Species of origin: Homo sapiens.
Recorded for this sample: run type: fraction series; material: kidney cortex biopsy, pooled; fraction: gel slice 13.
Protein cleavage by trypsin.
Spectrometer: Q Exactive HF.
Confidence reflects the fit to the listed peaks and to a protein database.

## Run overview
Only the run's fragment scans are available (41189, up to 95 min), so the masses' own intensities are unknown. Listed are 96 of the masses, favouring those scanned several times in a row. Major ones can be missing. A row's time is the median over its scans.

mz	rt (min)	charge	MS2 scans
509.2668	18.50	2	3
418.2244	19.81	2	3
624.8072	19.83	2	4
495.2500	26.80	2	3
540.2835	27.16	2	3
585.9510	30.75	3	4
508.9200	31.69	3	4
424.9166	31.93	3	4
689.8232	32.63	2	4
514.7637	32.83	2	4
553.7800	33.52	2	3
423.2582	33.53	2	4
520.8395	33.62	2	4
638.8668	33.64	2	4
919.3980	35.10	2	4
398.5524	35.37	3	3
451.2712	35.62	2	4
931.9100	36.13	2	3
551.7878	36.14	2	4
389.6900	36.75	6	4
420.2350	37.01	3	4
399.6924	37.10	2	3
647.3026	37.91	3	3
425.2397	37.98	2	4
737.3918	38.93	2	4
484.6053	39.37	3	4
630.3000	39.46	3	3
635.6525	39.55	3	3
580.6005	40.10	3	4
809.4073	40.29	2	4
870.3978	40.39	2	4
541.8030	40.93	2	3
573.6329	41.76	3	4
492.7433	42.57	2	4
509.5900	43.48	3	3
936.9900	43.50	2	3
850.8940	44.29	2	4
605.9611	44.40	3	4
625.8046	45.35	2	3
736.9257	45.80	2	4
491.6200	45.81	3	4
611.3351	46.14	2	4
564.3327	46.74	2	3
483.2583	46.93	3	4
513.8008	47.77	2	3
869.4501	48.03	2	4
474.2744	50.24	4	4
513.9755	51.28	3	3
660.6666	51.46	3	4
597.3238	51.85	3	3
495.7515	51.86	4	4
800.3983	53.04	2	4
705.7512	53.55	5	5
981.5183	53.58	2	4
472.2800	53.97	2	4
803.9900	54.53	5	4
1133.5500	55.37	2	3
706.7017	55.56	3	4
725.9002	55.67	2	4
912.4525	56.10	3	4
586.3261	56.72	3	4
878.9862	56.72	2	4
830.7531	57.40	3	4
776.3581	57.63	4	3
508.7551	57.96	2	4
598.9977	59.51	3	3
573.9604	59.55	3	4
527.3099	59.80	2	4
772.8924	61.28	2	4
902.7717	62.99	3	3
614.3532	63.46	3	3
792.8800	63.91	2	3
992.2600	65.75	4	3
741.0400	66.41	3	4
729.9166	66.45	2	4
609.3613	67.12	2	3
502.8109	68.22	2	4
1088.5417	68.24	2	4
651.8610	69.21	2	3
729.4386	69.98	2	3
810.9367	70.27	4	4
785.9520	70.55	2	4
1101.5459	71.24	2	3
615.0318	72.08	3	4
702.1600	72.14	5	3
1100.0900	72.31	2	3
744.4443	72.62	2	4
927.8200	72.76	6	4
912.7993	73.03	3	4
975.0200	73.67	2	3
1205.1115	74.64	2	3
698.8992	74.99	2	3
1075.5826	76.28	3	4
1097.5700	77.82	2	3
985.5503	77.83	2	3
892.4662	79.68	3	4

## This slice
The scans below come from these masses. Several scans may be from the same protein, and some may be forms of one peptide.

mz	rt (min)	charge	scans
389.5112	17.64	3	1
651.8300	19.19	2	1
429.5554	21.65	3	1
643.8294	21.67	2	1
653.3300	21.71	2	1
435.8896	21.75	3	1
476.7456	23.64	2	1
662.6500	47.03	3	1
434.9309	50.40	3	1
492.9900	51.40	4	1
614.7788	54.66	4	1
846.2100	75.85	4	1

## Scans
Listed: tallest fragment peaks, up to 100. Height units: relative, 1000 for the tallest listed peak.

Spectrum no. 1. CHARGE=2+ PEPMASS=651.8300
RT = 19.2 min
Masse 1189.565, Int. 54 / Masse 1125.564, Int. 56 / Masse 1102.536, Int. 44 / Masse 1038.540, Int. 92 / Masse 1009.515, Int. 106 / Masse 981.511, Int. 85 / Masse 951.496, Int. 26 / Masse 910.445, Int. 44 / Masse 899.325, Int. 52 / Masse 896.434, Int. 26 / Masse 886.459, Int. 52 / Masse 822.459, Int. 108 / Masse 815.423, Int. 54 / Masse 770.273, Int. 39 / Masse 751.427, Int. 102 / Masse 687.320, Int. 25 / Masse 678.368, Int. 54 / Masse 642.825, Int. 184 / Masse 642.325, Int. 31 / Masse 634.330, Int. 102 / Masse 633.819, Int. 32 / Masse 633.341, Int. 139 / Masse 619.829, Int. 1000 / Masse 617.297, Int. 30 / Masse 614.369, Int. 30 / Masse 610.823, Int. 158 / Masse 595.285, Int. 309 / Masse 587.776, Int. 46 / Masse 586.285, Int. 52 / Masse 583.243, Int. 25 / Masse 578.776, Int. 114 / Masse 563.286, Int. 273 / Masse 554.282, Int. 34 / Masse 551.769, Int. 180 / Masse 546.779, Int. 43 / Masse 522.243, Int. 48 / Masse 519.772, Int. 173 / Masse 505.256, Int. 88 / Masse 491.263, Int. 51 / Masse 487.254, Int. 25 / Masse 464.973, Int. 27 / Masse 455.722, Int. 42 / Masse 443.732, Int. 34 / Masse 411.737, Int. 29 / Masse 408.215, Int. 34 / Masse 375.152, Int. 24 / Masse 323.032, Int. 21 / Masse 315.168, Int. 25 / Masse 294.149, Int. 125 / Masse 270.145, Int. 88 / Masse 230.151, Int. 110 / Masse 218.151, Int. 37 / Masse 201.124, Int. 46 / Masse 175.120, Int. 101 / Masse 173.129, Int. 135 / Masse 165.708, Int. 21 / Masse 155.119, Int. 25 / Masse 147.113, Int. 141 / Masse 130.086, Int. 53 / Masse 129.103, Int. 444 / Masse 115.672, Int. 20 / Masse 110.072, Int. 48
Interpretation: ISSEAHREVM[+15.9949]K (prob. 99%)
What each peak is:
| m/z | ion |
|---|---|
| 619.83 | prec-CH4SO^2 |
| 129.10 | y1-H2O |
| 595.29 | y10^2 |
| 563.29 | y10-CH4SO^2 |
| 642.83 | prec-H2O^2 |
| 551.77 | y9^2 |
| 519.77 | y9-CH4SO^2 |
| 147.11 | y1 |
| 173.13 | a2 |
| 294.15 | y2 |
| 578.78 | b10^2 |
| 230.15 | y2-CH4SO |
| 822.46 | y7-CH4SO |
| 1009.52 | b9 |
| 751.43 | y6-CH4SO |
| 1038.54 | y9-CH4SO |
| 270.15 | b3-H2O |
| 505.26 | b9^2 |
| 981.51 | a9 |
| 1125.56 | y10-CH4SO |
| 678.37 | y5 |
| 815.42 | y6 |
| 1189.57 | y10 |
| 130.09 | y1-NH3 |
| 586.29 | y10-H2O^2 |
| 886.46 | y7 |
| 110.07 | immonium H |
| 201.12 | b2 |
| 1102.54 | y9 |
| 910.45 | b8 |
| 455.72 | b8^2 |
| 443.73 | y7^2 |
| 408.22 | y6^2 |
| 411.74 | y7-CH4SO^2 |
| 375.15 | internal SSEA |

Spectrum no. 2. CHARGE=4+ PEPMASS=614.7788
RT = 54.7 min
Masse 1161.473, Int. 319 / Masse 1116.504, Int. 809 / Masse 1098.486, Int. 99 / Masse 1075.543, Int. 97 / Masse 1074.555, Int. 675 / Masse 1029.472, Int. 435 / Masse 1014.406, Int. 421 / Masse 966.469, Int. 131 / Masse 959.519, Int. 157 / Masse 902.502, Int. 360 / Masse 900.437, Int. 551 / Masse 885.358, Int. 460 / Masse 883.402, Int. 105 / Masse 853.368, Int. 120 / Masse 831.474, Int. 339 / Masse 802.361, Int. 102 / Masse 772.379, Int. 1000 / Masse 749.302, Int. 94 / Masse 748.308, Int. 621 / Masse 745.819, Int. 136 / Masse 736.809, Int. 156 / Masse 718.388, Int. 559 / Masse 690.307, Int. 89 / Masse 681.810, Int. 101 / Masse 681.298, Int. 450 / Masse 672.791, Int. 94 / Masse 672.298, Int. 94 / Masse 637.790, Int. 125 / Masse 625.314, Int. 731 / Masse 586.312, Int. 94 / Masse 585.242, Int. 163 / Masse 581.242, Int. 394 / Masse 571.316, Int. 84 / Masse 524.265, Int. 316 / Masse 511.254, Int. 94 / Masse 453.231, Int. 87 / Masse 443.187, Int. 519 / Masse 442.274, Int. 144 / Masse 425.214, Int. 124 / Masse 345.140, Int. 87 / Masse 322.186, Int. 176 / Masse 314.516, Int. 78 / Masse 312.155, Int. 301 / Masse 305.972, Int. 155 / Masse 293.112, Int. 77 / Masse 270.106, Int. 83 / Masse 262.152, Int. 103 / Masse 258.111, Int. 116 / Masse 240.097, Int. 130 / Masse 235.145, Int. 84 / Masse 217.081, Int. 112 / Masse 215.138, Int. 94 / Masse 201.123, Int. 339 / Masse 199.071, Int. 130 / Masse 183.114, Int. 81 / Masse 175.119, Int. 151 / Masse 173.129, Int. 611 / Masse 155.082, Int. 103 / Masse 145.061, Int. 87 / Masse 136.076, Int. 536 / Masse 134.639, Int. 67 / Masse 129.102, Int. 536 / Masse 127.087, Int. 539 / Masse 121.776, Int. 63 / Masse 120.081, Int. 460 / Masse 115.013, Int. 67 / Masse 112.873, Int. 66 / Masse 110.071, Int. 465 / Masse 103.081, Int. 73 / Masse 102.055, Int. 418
Interpretation: VGM[+15.9949]KEYELESLFEHYC[+57.0215]YSR (prob. 99%)
What each peak is:
| m/z | ion |
|---|---|
| 748.31 | y5 |
| 129.10 | a2 |
| 136.08 | immonium Y |
| 443.19 | y6^2 |
| 110.07 | immonium H |
| 120.08 | immonium F |
| 885.36 | y6 |
| 681.30 | y10^2 |
| 1014.41 | y7 |
| 102.06 | immonium E |
| 581.24 | y8^2 |
| 1161.47 | y8 |
| 585.24 | y4 |
| 736.81 | y11-H2O^2 |
| 175.12 | y1 |
| 745.82 | y11^2 |
| 966.47 | b8 |
| 637.79 | y9^2 |
| 425.21 | y3 |
| 853.37 | b7 |
| 262.15 | y2 |
| 802.36 | y12^2 |
| 672.30 | y10-H2O^2 |
| 672.79 | y10-NH3^2 |

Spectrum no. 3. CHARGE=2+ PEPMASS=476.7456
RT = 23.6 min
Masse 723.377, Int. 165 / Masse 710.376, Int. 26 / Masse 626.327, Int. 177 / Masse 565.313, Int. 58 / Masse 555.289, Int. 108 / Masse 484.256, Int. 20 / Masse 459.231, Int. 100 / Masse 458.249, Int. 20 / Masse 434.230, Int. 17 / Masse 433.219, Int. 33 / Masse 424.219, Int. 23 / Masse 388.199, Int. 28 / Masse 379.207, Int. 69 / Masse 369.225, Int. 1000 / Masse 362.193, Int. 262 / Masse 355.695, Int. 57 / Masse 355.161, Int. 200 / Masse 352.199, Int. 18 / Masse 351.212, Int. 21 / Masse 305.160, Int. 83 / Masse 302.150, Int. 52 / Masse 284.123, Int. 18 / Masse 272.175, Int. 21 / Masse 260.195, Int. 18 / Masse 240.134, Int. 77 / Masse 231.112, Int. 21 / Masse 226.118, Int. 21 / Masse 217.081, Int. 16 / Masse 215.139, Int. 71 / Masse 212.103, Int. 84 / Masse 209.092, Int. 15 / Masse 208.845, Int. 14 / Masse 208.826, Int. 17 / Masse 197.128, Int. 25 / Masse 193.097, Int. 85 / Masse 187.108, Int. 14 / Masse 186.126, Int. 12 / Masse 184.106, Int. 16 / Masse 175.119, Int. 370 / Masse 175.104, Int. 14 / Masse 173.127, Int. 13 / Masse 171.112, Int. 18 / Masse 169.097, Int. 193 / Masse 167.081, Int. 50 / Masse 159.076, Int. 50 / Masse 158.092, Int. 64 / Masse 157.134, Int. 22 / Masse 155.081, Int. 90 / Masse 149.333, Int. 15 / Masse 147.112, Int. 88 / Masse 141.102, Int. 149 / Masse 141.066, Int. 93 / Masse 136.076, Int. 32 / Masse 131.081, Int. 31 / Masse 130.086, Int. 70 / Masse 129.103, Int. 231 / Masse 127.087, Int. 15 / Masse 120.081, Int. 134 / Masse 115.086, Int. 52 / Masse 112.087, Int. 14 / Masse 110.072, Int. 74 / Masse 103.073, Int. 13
Interpretation: ASAPAADPPR (prob. 99%)
What each peak is:
| m/z | ion |
|---|---|
| 369.23 | y3 |
| 175.12 | y1 |
| 362.19 | y7^2 |
| 355.16 | internal PAAD |
| 169.10 | internal AP |
| 626.33 | y6 |
| 723.38 | y7 |
| 141.10 | internal AP-CO |
| 555.29 | y5 |
| 141.07 | b2-H2O |
| 212.10 | b3-H2O |
| 240.13 | internal APA |
| 158.09 | y1-NH3 |
| 159.08 | b2 |
| 131.08 | a2 |
| 272.18 | y2 |
| 351.21 | y3-H2O |
| 484.26 | y4 |
| 284.12 | internal ADP |
| 352.20 | y3-NH3 |
| 112.09 | immonium R-NH3 |

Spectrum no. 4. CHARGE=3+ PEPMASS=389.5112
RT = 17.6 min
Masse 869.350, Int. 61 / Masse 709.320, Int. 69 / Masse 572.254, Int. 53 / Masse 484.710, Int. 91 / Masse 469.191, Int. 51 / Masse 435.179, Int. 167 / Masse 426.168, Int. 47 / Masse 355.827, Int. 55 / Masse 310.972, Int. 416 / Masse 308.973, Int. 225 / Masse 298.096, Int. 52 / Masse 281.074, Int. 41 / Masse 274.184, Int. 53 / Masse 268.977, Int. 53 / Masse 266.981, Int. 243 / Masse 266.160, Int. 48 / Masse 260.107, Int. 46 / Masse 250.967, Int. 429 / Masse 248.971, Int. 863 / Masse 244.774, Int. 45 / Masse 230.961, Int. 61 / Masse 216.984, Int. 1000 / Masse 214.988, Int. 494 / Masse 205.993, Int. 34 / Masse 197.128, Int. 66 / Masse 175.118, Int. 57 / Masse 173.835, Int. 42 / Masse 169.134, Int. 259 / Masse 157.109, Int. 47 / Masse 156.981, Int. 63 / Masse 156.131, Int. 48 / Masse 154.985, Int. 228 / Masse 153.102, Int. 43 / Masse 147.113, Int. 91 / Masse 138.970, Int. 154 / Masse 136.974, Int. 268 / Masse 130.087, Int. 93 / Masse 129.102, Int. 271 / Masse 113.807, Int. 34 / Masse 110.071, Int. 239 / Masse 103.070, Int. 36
Interpretation: TPVC[+57.0215]HQC[+57.0215]HK (prob. 90%)
What each peak is:
| m/z | ion |
|---|---|
| 129.10 | y1-H2O |
| 110.07 | immonium H |
| 435.18 | y6^2 |
| 130.09 | y1-NH3 |
| 484.71 | y7^2 |
| 147.11 | y1 |
| 709.32 | y5 |
| 869.35 | y6 |
| 355.83 | y8^3 |
| 572.25 | y4 |
| 266.16 | y2-H2O |

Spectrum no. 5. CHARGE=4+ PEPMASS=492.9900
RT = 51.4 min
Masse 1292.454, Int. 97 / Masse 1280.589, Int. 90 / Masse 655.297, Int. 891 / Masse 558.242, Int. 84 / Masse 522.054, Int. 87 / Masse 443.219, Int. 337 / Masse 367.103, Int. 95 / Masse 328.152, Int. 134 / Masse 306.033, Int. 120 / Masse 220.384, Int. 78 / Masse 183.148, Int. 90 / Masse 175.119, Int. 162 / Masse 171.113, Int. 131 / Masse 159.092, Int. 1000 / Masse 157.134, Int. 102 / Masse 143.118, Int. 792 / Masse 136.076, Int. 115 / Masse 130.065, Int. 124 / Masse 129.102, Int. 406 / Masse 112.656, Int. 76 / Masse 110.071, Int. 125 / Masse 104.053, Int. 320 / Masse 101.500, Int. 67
Interpretation: AVMGAMKPGVWWPDMHR (prob. 90%)
What each peak is:
| m/z | ion |
|---|---|
| 159.09 | immonium W |
| 655.30 | y5 |
| 143.12 | a2 |
| 443.22 | y3 |
| 104.05 | immonium M |
| 175.12 | y1 |
| 328.15 | y5^2 |
| 171.11 | b2 |
| 110.07 | immonium H |
| 1280.59 | y10 |
| 558.24 | y4 |

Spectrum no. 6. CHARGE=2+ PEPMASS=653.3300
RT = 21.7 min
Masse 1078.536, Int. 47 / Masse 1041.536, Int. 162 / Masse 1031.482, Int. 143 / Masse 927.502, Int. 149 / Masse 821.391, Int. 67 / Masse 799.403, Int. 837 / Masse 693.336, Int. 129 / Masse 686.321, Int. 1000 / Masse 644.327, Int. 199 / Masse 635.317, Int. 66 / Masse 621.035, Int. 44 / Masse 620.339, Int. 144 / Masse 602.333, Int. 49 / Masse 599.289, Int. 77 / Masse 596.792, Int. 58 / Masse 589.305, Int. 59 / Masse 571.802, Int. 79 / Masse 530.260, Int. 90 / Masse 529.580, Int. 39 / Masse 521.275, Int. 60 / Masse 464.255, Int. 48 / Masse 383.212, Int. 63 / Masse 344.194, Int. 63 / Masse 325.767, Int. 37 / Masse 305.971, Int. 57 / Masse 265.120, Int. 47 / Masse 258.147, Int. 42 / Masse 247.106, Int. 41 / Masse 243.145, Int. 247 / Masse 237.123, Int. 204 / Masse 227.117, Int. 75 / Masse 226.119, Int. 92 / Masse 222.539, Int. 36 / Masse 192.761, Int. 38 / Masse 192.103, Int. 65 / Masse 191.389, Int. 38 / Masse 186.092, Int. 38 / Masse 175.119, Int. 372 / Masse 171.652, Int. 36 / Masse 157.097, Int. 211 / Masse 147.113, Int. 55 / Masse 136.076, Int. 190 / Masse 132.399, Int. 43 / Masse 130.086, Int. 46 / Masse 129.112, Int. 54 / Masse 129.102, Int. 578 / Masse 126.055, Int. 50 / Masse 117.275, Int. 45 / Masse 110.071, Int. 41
Interpretation: YTNKISSEAHR (prob. 99%)
What each peak is:
| m/z | ion |
|---|---|
| 686.32 | y6 |
| 799.40 | y7 |
| 175.12 | y1 |
| 243.15 | internal NK |
| 237.12 | a2 |
| 644.33 | prec-H2O^2 |
| 136.08 | immonium Y |
| 1041.54 | y9 |
| 927.50 | y8 |
| 620.34 | b5 |
| 571.80 | y10^2 |
| 599.29 | y5 |
| 344.19 | internal TNK |
| 383.21 | y3 |
| 521.28 | y9^2 |
| 129.11 | immonium R |
| 602.33 | b5-H2O |
| 464.26 | y8^2 |
| 265.12 | b2 |
| 110.07 | immonium H |
| 247.11 | b2-H2O |

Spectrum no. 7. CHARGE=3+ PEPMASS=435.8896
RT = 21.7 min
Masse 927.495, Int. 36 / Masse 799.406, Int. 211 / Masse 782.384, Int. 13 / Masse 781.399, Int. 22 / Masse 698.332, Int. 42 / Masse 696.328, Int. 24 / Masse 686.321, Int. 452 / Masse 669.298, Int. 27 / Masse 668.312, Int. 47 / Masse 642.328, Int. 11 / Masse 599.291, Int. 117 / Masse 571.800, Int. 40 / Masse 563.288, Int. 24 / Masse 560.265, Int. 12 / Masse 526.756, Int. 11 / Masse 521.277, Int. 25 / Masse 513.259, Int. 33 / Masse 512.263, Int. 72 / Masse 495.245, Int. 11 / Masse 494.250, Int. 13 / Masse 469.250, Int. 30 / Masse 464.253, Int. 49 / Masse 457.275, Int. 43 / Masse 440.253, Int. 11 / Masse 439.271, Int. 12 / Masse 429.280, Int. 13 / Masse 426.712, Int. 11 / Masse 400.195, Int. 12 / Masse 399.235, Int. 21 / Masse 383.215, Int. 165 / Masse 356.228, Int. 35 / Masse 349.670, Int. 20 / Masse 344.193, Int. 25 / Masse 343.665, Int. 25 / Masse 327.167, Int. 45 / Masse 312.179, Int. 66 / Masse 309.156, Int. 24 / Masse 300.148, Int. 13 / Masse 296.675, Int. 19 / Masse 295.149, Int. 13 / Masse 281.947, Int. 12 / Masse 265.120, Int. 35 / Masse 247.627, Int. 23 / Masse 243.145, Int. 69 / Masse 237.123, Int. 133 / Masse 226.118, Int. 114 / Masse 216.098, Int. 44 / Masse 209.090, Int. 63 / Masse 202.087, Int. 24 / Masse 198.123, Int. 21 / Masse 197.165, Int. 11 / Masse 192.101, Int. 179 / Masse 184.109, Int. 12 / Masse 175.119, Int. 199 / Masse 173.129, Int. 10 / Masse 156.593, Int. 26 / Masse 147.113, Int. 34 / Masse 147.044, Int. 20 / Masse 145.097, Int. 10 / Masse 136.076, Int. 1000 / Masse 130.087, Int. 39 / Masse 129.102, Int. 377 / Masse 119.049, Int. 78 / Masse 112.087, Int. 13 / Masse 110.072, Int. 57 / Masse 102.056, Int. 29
The same neutral mass as scan 6, in a different charge state and at about the same time. Shared peaks include that scan's y3, y5, y6, y7, y8, y8^2, y9^2 and y10^2.
Interpretation: YTNKISSEAHR (prob. 99%)
What each peak is:
| m/z | ion |
|---|---|
| 136.08 | immonium Y |
| 686.32 | y6 |
| 799.41 | y7 |
| 175.12 | y1 |
| 383.22 | y3 |
| 237.12 | a2 |
| 599.29 | y5 |
| 512.26 | y4 |
| 243.15 | internal NK |
| 312.18 | y2 |
| 110.07 | immonium H |
| 464.25 | y8^2 |
| 668.31 | y6-H2O |
| 216.10 | internal TN |
| 457.28 | internal TNKI |
| 571.80 | y10^2 |
| 927.50 | y8 |
| 265.12 | b2 |
| 356.23 | internal NKI |
| 102.06 | immonium E |
| 669.30 | y6-NH3 |
| 156.59 | y2^2 |
| 343.67 | y6^2 |
| 344.19 | internal TNK |
| 521.28 | y9^2 |
| 563.29 | y10-NH3^2 |
| 247.63 | y4-H2O^2 |
| 781.40 | y7-H2O |
| 112.09 | immonium R-NH3 |
| 782.38 | y7-NH3 |
| 300.15 | y5^2 |
| 295.15 | y2-NH3 |
| 494.25 | y4-H2O |

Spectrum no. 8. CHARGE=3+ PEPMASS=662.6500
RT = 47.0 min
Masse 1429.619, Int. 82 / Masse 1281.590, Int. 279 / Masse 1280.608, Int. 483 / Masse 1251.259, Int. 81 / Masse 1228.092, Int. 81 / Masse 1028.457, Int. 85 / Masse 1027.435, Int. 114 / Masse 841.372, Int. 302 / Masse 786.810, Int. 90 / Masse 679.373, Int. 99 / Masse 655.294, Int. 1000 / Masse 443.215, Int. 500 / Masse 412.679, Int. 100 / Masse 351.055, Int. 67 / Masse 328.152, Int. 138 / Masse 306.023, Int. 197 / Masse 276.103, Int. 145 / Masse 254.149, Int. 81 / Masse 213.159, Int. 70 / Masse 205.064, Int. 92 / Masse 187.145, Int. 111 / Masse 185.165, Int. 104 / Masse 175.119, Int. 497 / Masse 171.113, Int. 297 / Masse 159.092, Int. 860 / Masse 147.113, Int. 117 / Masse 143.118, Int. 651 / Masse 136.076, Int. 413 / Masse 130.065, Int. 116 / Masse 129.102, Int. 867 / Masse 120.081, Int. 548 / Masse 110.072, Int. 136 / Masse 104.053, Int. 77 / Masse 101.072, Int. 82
Interpretation: AVMGAM[+15.9949]KPGVWWPDMHR at M+1 (prob. 50%); or AVM[+15.9949]GAMKPGVWWPDMHR at M+1 (prob. 40%)
Localization is not certain.
What each peak is (first sequence):
| m/z | ion |
|---|---|
| 655.29 | y5 |
| 159.09 | immonium W |
| 143.12 | a2 |
| 443.22 | y3 |
| 175.12 | y1 |
| 1280.61 | y10 |
| 841.37 | y6 |
| 171.11 | b2 |
| 276.10 | internal GAM[+15.9949] |
| 328.15 | y5^2 |
| 110.07 | immonium H |
| 412.68 | y6-NH3^2 |
| 254.15 | internal PGV |
| 104.05 | immonium M |

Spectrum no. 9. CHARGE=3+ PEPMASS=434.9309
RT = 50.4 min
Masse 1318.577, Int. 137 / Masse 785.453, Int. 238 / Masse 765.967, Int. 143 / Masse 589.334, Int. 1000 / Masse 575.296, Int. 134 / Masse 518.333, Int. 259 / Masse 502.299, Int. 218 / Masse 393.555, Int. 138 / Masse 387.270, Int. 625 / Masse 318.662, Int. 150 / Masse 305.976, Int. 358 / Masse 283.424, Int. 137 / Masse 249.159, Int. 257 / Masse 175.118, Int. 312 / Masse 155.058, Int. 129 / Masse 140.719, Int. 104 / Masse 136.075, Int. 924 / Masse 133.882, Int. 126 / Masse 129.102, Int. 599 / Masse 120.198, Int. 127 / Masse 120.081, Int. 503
Interpretation: YLKLPVSDVLR (prob. 99%)
What each peak is:
| m/z | ion |
|---|---|
| 589.33 | y5 |
| 136.08 | immonium Y |
| 387.27 | y3 |
| 175.12 | y1 |
| 518.33 | b4 |
| 249.16 | a2 |
| 785.45 | y7 |
| 502.30 | y4 |

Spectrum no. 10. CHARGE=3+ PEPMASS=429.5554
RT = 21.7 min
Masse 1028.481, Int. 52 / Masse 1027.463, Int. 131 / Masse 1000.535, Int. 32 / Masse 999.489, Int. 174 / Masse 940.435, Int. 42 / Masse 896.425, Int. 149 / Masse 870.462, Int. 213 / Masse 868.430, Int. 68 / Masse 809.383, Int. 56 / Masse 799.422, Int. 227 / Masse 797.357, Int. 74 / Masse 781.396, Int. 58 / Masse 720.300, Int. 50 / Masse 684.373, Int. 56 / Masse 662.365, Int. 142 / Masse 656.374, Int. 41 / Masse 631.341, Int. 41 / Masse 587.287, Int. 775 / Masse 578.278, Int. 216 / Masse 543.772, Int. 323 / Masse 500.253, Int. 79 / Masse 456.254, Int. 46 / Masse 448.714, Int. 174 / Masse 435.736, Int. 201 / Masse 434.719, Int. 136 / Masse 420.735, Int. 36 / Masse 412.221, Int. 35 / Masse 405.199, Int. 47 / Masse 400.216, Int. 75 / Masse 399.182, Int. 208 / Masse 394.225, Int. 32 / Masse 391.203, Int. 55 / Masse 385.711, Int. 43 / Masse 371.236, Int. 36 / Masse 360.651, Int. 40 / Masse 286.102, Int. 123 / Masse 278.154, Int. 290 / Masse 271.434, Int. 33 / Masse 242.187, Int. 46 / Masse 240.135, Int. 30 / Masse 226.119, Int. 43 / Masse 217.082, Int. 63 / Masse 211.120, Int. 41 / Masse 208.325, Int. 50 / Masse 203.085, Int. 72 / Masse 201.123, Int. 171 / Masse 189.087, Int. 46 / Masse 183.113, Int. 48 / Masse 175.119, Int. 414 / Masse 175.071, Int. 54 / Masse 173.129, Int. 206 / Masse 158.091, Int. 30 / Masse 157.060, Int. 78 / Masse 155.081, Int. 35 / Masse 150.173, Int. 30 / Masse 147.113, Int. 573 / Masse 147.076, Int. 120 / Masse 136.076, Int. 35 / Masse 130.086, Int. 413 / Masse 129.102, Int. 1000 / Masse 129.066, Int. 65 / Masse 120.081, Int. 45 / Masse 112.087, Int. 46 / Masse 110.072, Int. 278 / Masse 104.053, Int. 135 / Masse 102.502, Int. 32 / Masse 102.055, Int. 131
Relative to scan 1, the neutral mass is about 16.00 Da lighter. The peaks in common include that scan's b2 and y1. Shifted by that mass, divided by the ion's charge: scan 1's y2 to 278.15, y5 to 662.37, y6 to 799.42, y6^2 to 400.22, y7 to 870.46.
Interpretation: ISSEAHREVMK (prob. 99%)
What each peak is:
| m/z | ion |
|---|---|
| 129.10 | y1-H2O |
| 587.29 | y10^2 |
| 147.11 | y1 |
| 130.09 | y1-NH3 |
| 543.77 | y9^2 |
| 278.15 | y2 |
| 110.07 | immonium H |
| 799.42 | y6 |
| 578.28 | y10-H2O^2 |
| 870.46 | y7 |
| 173.13 | a2 |
| 435.74 | y7^2 |
| 201.12 | b2 |
| 662.37 | y5 |
| 104.05 | immonium M |
| 102.06 | immonium E |
| 147.08 | internal SS-CO |
| 500.25 | y8^2 |
| 157.06 | internal SS-H2O |
| 400.22 | y6^2 |
| 217.08 | internal SE |
| 781.40 | b7 |
| 391.20 | b7^2 |
| 175.07 | internal SS |
| 183.11 | b2-H2O |
| 189.09 | internal SE-CO |
| 112.09 | immonium R-NH3 |

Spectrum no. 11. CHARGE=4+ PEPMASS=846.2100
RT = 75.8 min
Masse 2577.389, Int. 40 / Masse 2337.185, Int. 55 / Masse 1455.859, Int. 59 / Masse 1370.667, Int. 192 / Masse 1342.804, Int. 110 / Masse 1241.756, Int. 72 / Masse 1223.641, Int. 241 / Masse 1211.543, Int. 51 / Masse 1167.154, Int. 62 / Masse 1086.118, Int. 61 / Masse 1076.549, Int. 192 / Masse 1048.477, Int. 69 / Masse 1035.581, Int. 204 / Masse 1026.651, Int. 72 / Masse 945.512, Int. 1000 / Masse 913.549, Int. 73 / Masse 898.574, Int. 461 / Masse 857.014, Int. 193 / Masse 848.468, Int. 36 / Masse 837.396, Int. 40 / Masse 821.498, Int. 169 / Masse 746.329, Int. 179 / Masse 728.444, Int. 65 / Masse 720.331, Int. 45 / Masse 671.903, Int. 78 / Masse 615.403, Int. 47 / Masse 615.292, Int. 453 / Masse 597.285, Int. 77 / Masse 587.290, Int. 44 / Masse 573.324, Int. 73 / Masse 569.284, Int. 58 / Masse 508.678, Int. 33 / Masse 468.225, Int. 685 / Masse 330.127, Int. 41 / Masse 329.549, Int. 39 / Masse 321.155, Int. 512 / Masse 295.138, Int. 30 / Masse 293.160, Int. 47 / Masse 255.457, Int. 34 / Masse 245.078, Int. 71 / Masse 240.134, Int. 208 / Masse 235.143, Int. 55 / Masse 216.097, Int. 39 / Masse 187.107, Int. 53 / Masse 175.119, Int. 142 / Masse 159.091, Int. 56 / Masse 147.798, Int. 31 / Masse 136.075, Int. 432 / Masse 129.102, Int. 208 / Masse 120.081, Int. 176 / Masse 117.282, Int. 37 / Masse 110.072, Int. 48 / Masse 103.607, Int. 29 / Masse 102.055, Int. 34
Interpretation: EKYAVDDVQYVDEIASVLTSQKPSVLLTLR at M+2 (prob. 90%)
What each peak is:
| m/z | ion |
|---|---|
| 898.57 | y8 |
| 136.08 | immonium Y |
| 240.13 | b2-H2O |
| 1035.58 | y19^2 |
| 857.01 | y16^2 |
| 821.50 | y15^2 |
| 175.12 | y1 |
| 1342.80 | y12 |
| 671.90 | y12^2 |
| 597.29 | b10-H2O^2 |
| 913.55 | y17^2 |
| 1241.76 | y11 |
| 1026.65 | y9 |
| 1048.48 | b9 |
| 728.44 | y13^2 |
| 1211.54 | b10 |
| 330.13 | internal VDD |
| 102.06 | a1 |

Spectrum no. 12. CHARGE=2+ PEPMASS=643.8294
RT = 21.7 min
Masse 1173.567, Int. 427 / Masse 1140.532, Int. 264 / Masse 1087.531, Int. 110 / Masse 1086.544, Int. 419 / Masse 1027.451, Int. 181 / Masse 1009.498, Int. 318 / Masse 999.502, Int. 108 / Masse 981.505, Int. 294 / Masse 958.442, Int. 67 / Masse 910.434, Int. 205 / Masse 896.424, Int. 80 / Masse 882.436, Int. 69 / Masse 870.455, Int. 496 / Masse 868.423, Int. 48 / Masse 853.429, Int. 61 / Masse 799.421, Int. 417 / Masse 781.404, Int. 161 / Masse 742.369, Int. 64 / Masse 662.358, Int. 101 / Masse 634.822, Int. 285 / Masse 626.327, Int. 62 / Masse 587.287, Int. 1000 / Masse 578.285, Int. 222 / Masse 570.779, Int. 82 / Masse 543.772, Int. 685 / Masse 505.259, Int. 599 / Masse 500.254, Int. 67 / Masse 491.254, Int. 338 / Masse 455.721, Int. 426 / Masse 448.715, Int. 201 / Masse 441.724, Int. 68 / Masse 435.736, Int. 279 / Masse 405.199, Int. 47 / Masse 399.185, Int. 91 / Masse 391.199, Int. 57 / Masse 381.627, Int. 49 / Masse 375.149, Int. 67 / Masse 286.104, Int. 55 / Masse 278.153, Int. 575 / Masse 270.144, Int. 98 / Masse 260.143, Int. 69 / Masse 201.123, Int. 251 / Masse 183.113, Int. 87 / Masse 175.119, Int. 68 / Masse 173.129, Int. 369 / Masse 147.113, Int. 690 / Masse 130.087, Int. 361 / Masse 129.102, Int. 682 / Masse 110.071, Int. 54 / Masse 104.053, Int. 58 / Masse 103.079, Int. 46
Same neutral mass as scan 10, at another charge and at about the same time. Recurring here: scan 10's y2, y5, y6, y7, y7^2, y8^2, y9^2 and y10^2.
Interpretation: ISSEAHREVMK (prob. 99%)
What each peak is:
| m/z | ion |
|---|---|
| 587.29 | y10^2 |
| 147.11 | y1 |
| 543.77 | y9^2 |
| 129.10 | y1-H2O |
| 505.26 | b9^2 |
| 278.15 | y2 |
| 870.46 | y7 |
| 1173.57 | y10 |
| 455.72 | b8^2 |
| 1086.54 | y9 |
| 799.42 | y6 |
| 173.13 | a2 |
| 130.09 | y1-NH3 |
| 491.25 | y8-H2O^2 |
| 1009.50 | b9 |
| 981.51 | y8-H2O |
| 634.82 | prec-H2O^2 |
| 435.74 | y7^2 |
| 1140.53 | b10 |
| 201.12 | b2 |
| 578.29 | y10-H2O^2 |
| 910.43 | b8 |
| 781.40 | b7 |
| 999.50 | y8 |
| 662.36 | y5 |
| 270.14 | b3-H2O |
| 399.19 | b4-H2O |
| 183.11 | b2-H2O |
| 570.78 | b10^2 |
| 260.14 | y2-H2O |
| 882.44 | a8 |
| 375.15 | internal SSEA |
| 500.25 | y8^2 |
| 853.43 | y7-NH3 |
| 104.05 | immonium M |
| 391.20 | b7^2 |
| 110.07 | immonium H |

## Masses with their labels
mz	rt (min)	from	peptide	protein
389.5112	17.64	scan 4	TPVC[+57.0215]HQC[+57.0215]HK	PDLIM7
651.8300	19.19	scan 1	ISSEAHREVM[+15.9949]K	PEPD
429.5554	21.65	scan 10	ISSEAHREVMK	PEPD
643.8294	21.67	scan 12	ISSEAHREVMK	PEPD
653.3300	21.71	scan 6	YTNKISSEAHR	PEPD
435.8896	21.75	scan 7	YTNKISSEAHR	PEPD
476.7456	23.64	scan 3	ASAPAADPPR	PDLIM7
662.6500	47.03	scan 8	AVMGAM[+15.9949]KPGVWWPDMHR at M+1 (site uncertain)	PEPD
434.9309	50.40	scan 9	YLKLPVSDVLR	LPCAT2
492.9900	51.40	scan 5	AVMGAMKPGVWWPDMHR	PEPD
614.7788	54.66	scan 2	VGM[+15.9949]KEYELESLFEHYC[+57.0215]YSR	PEPD
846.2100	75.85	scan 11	EKYAVDDVQYVDEIASVLTSQKPSVLLTLR at M+2	PEPD

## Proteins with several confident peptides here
- Scans 1, 2, 5, 6, 7, 8, 10, 11 and 12: 5 peptides of Xaa-Pro dipeptidase (PEPD, P12955). These scans cover residues 119-148, 197-211, 215-233 and 315-331 of its 493 residues.
- Scans 3 and 4: 2 peptides of PDZ and LIM domain protein 7 (PDLIM7, Q9NR12). These scans cover residues 94-103 and 279-287 of its 457 residues.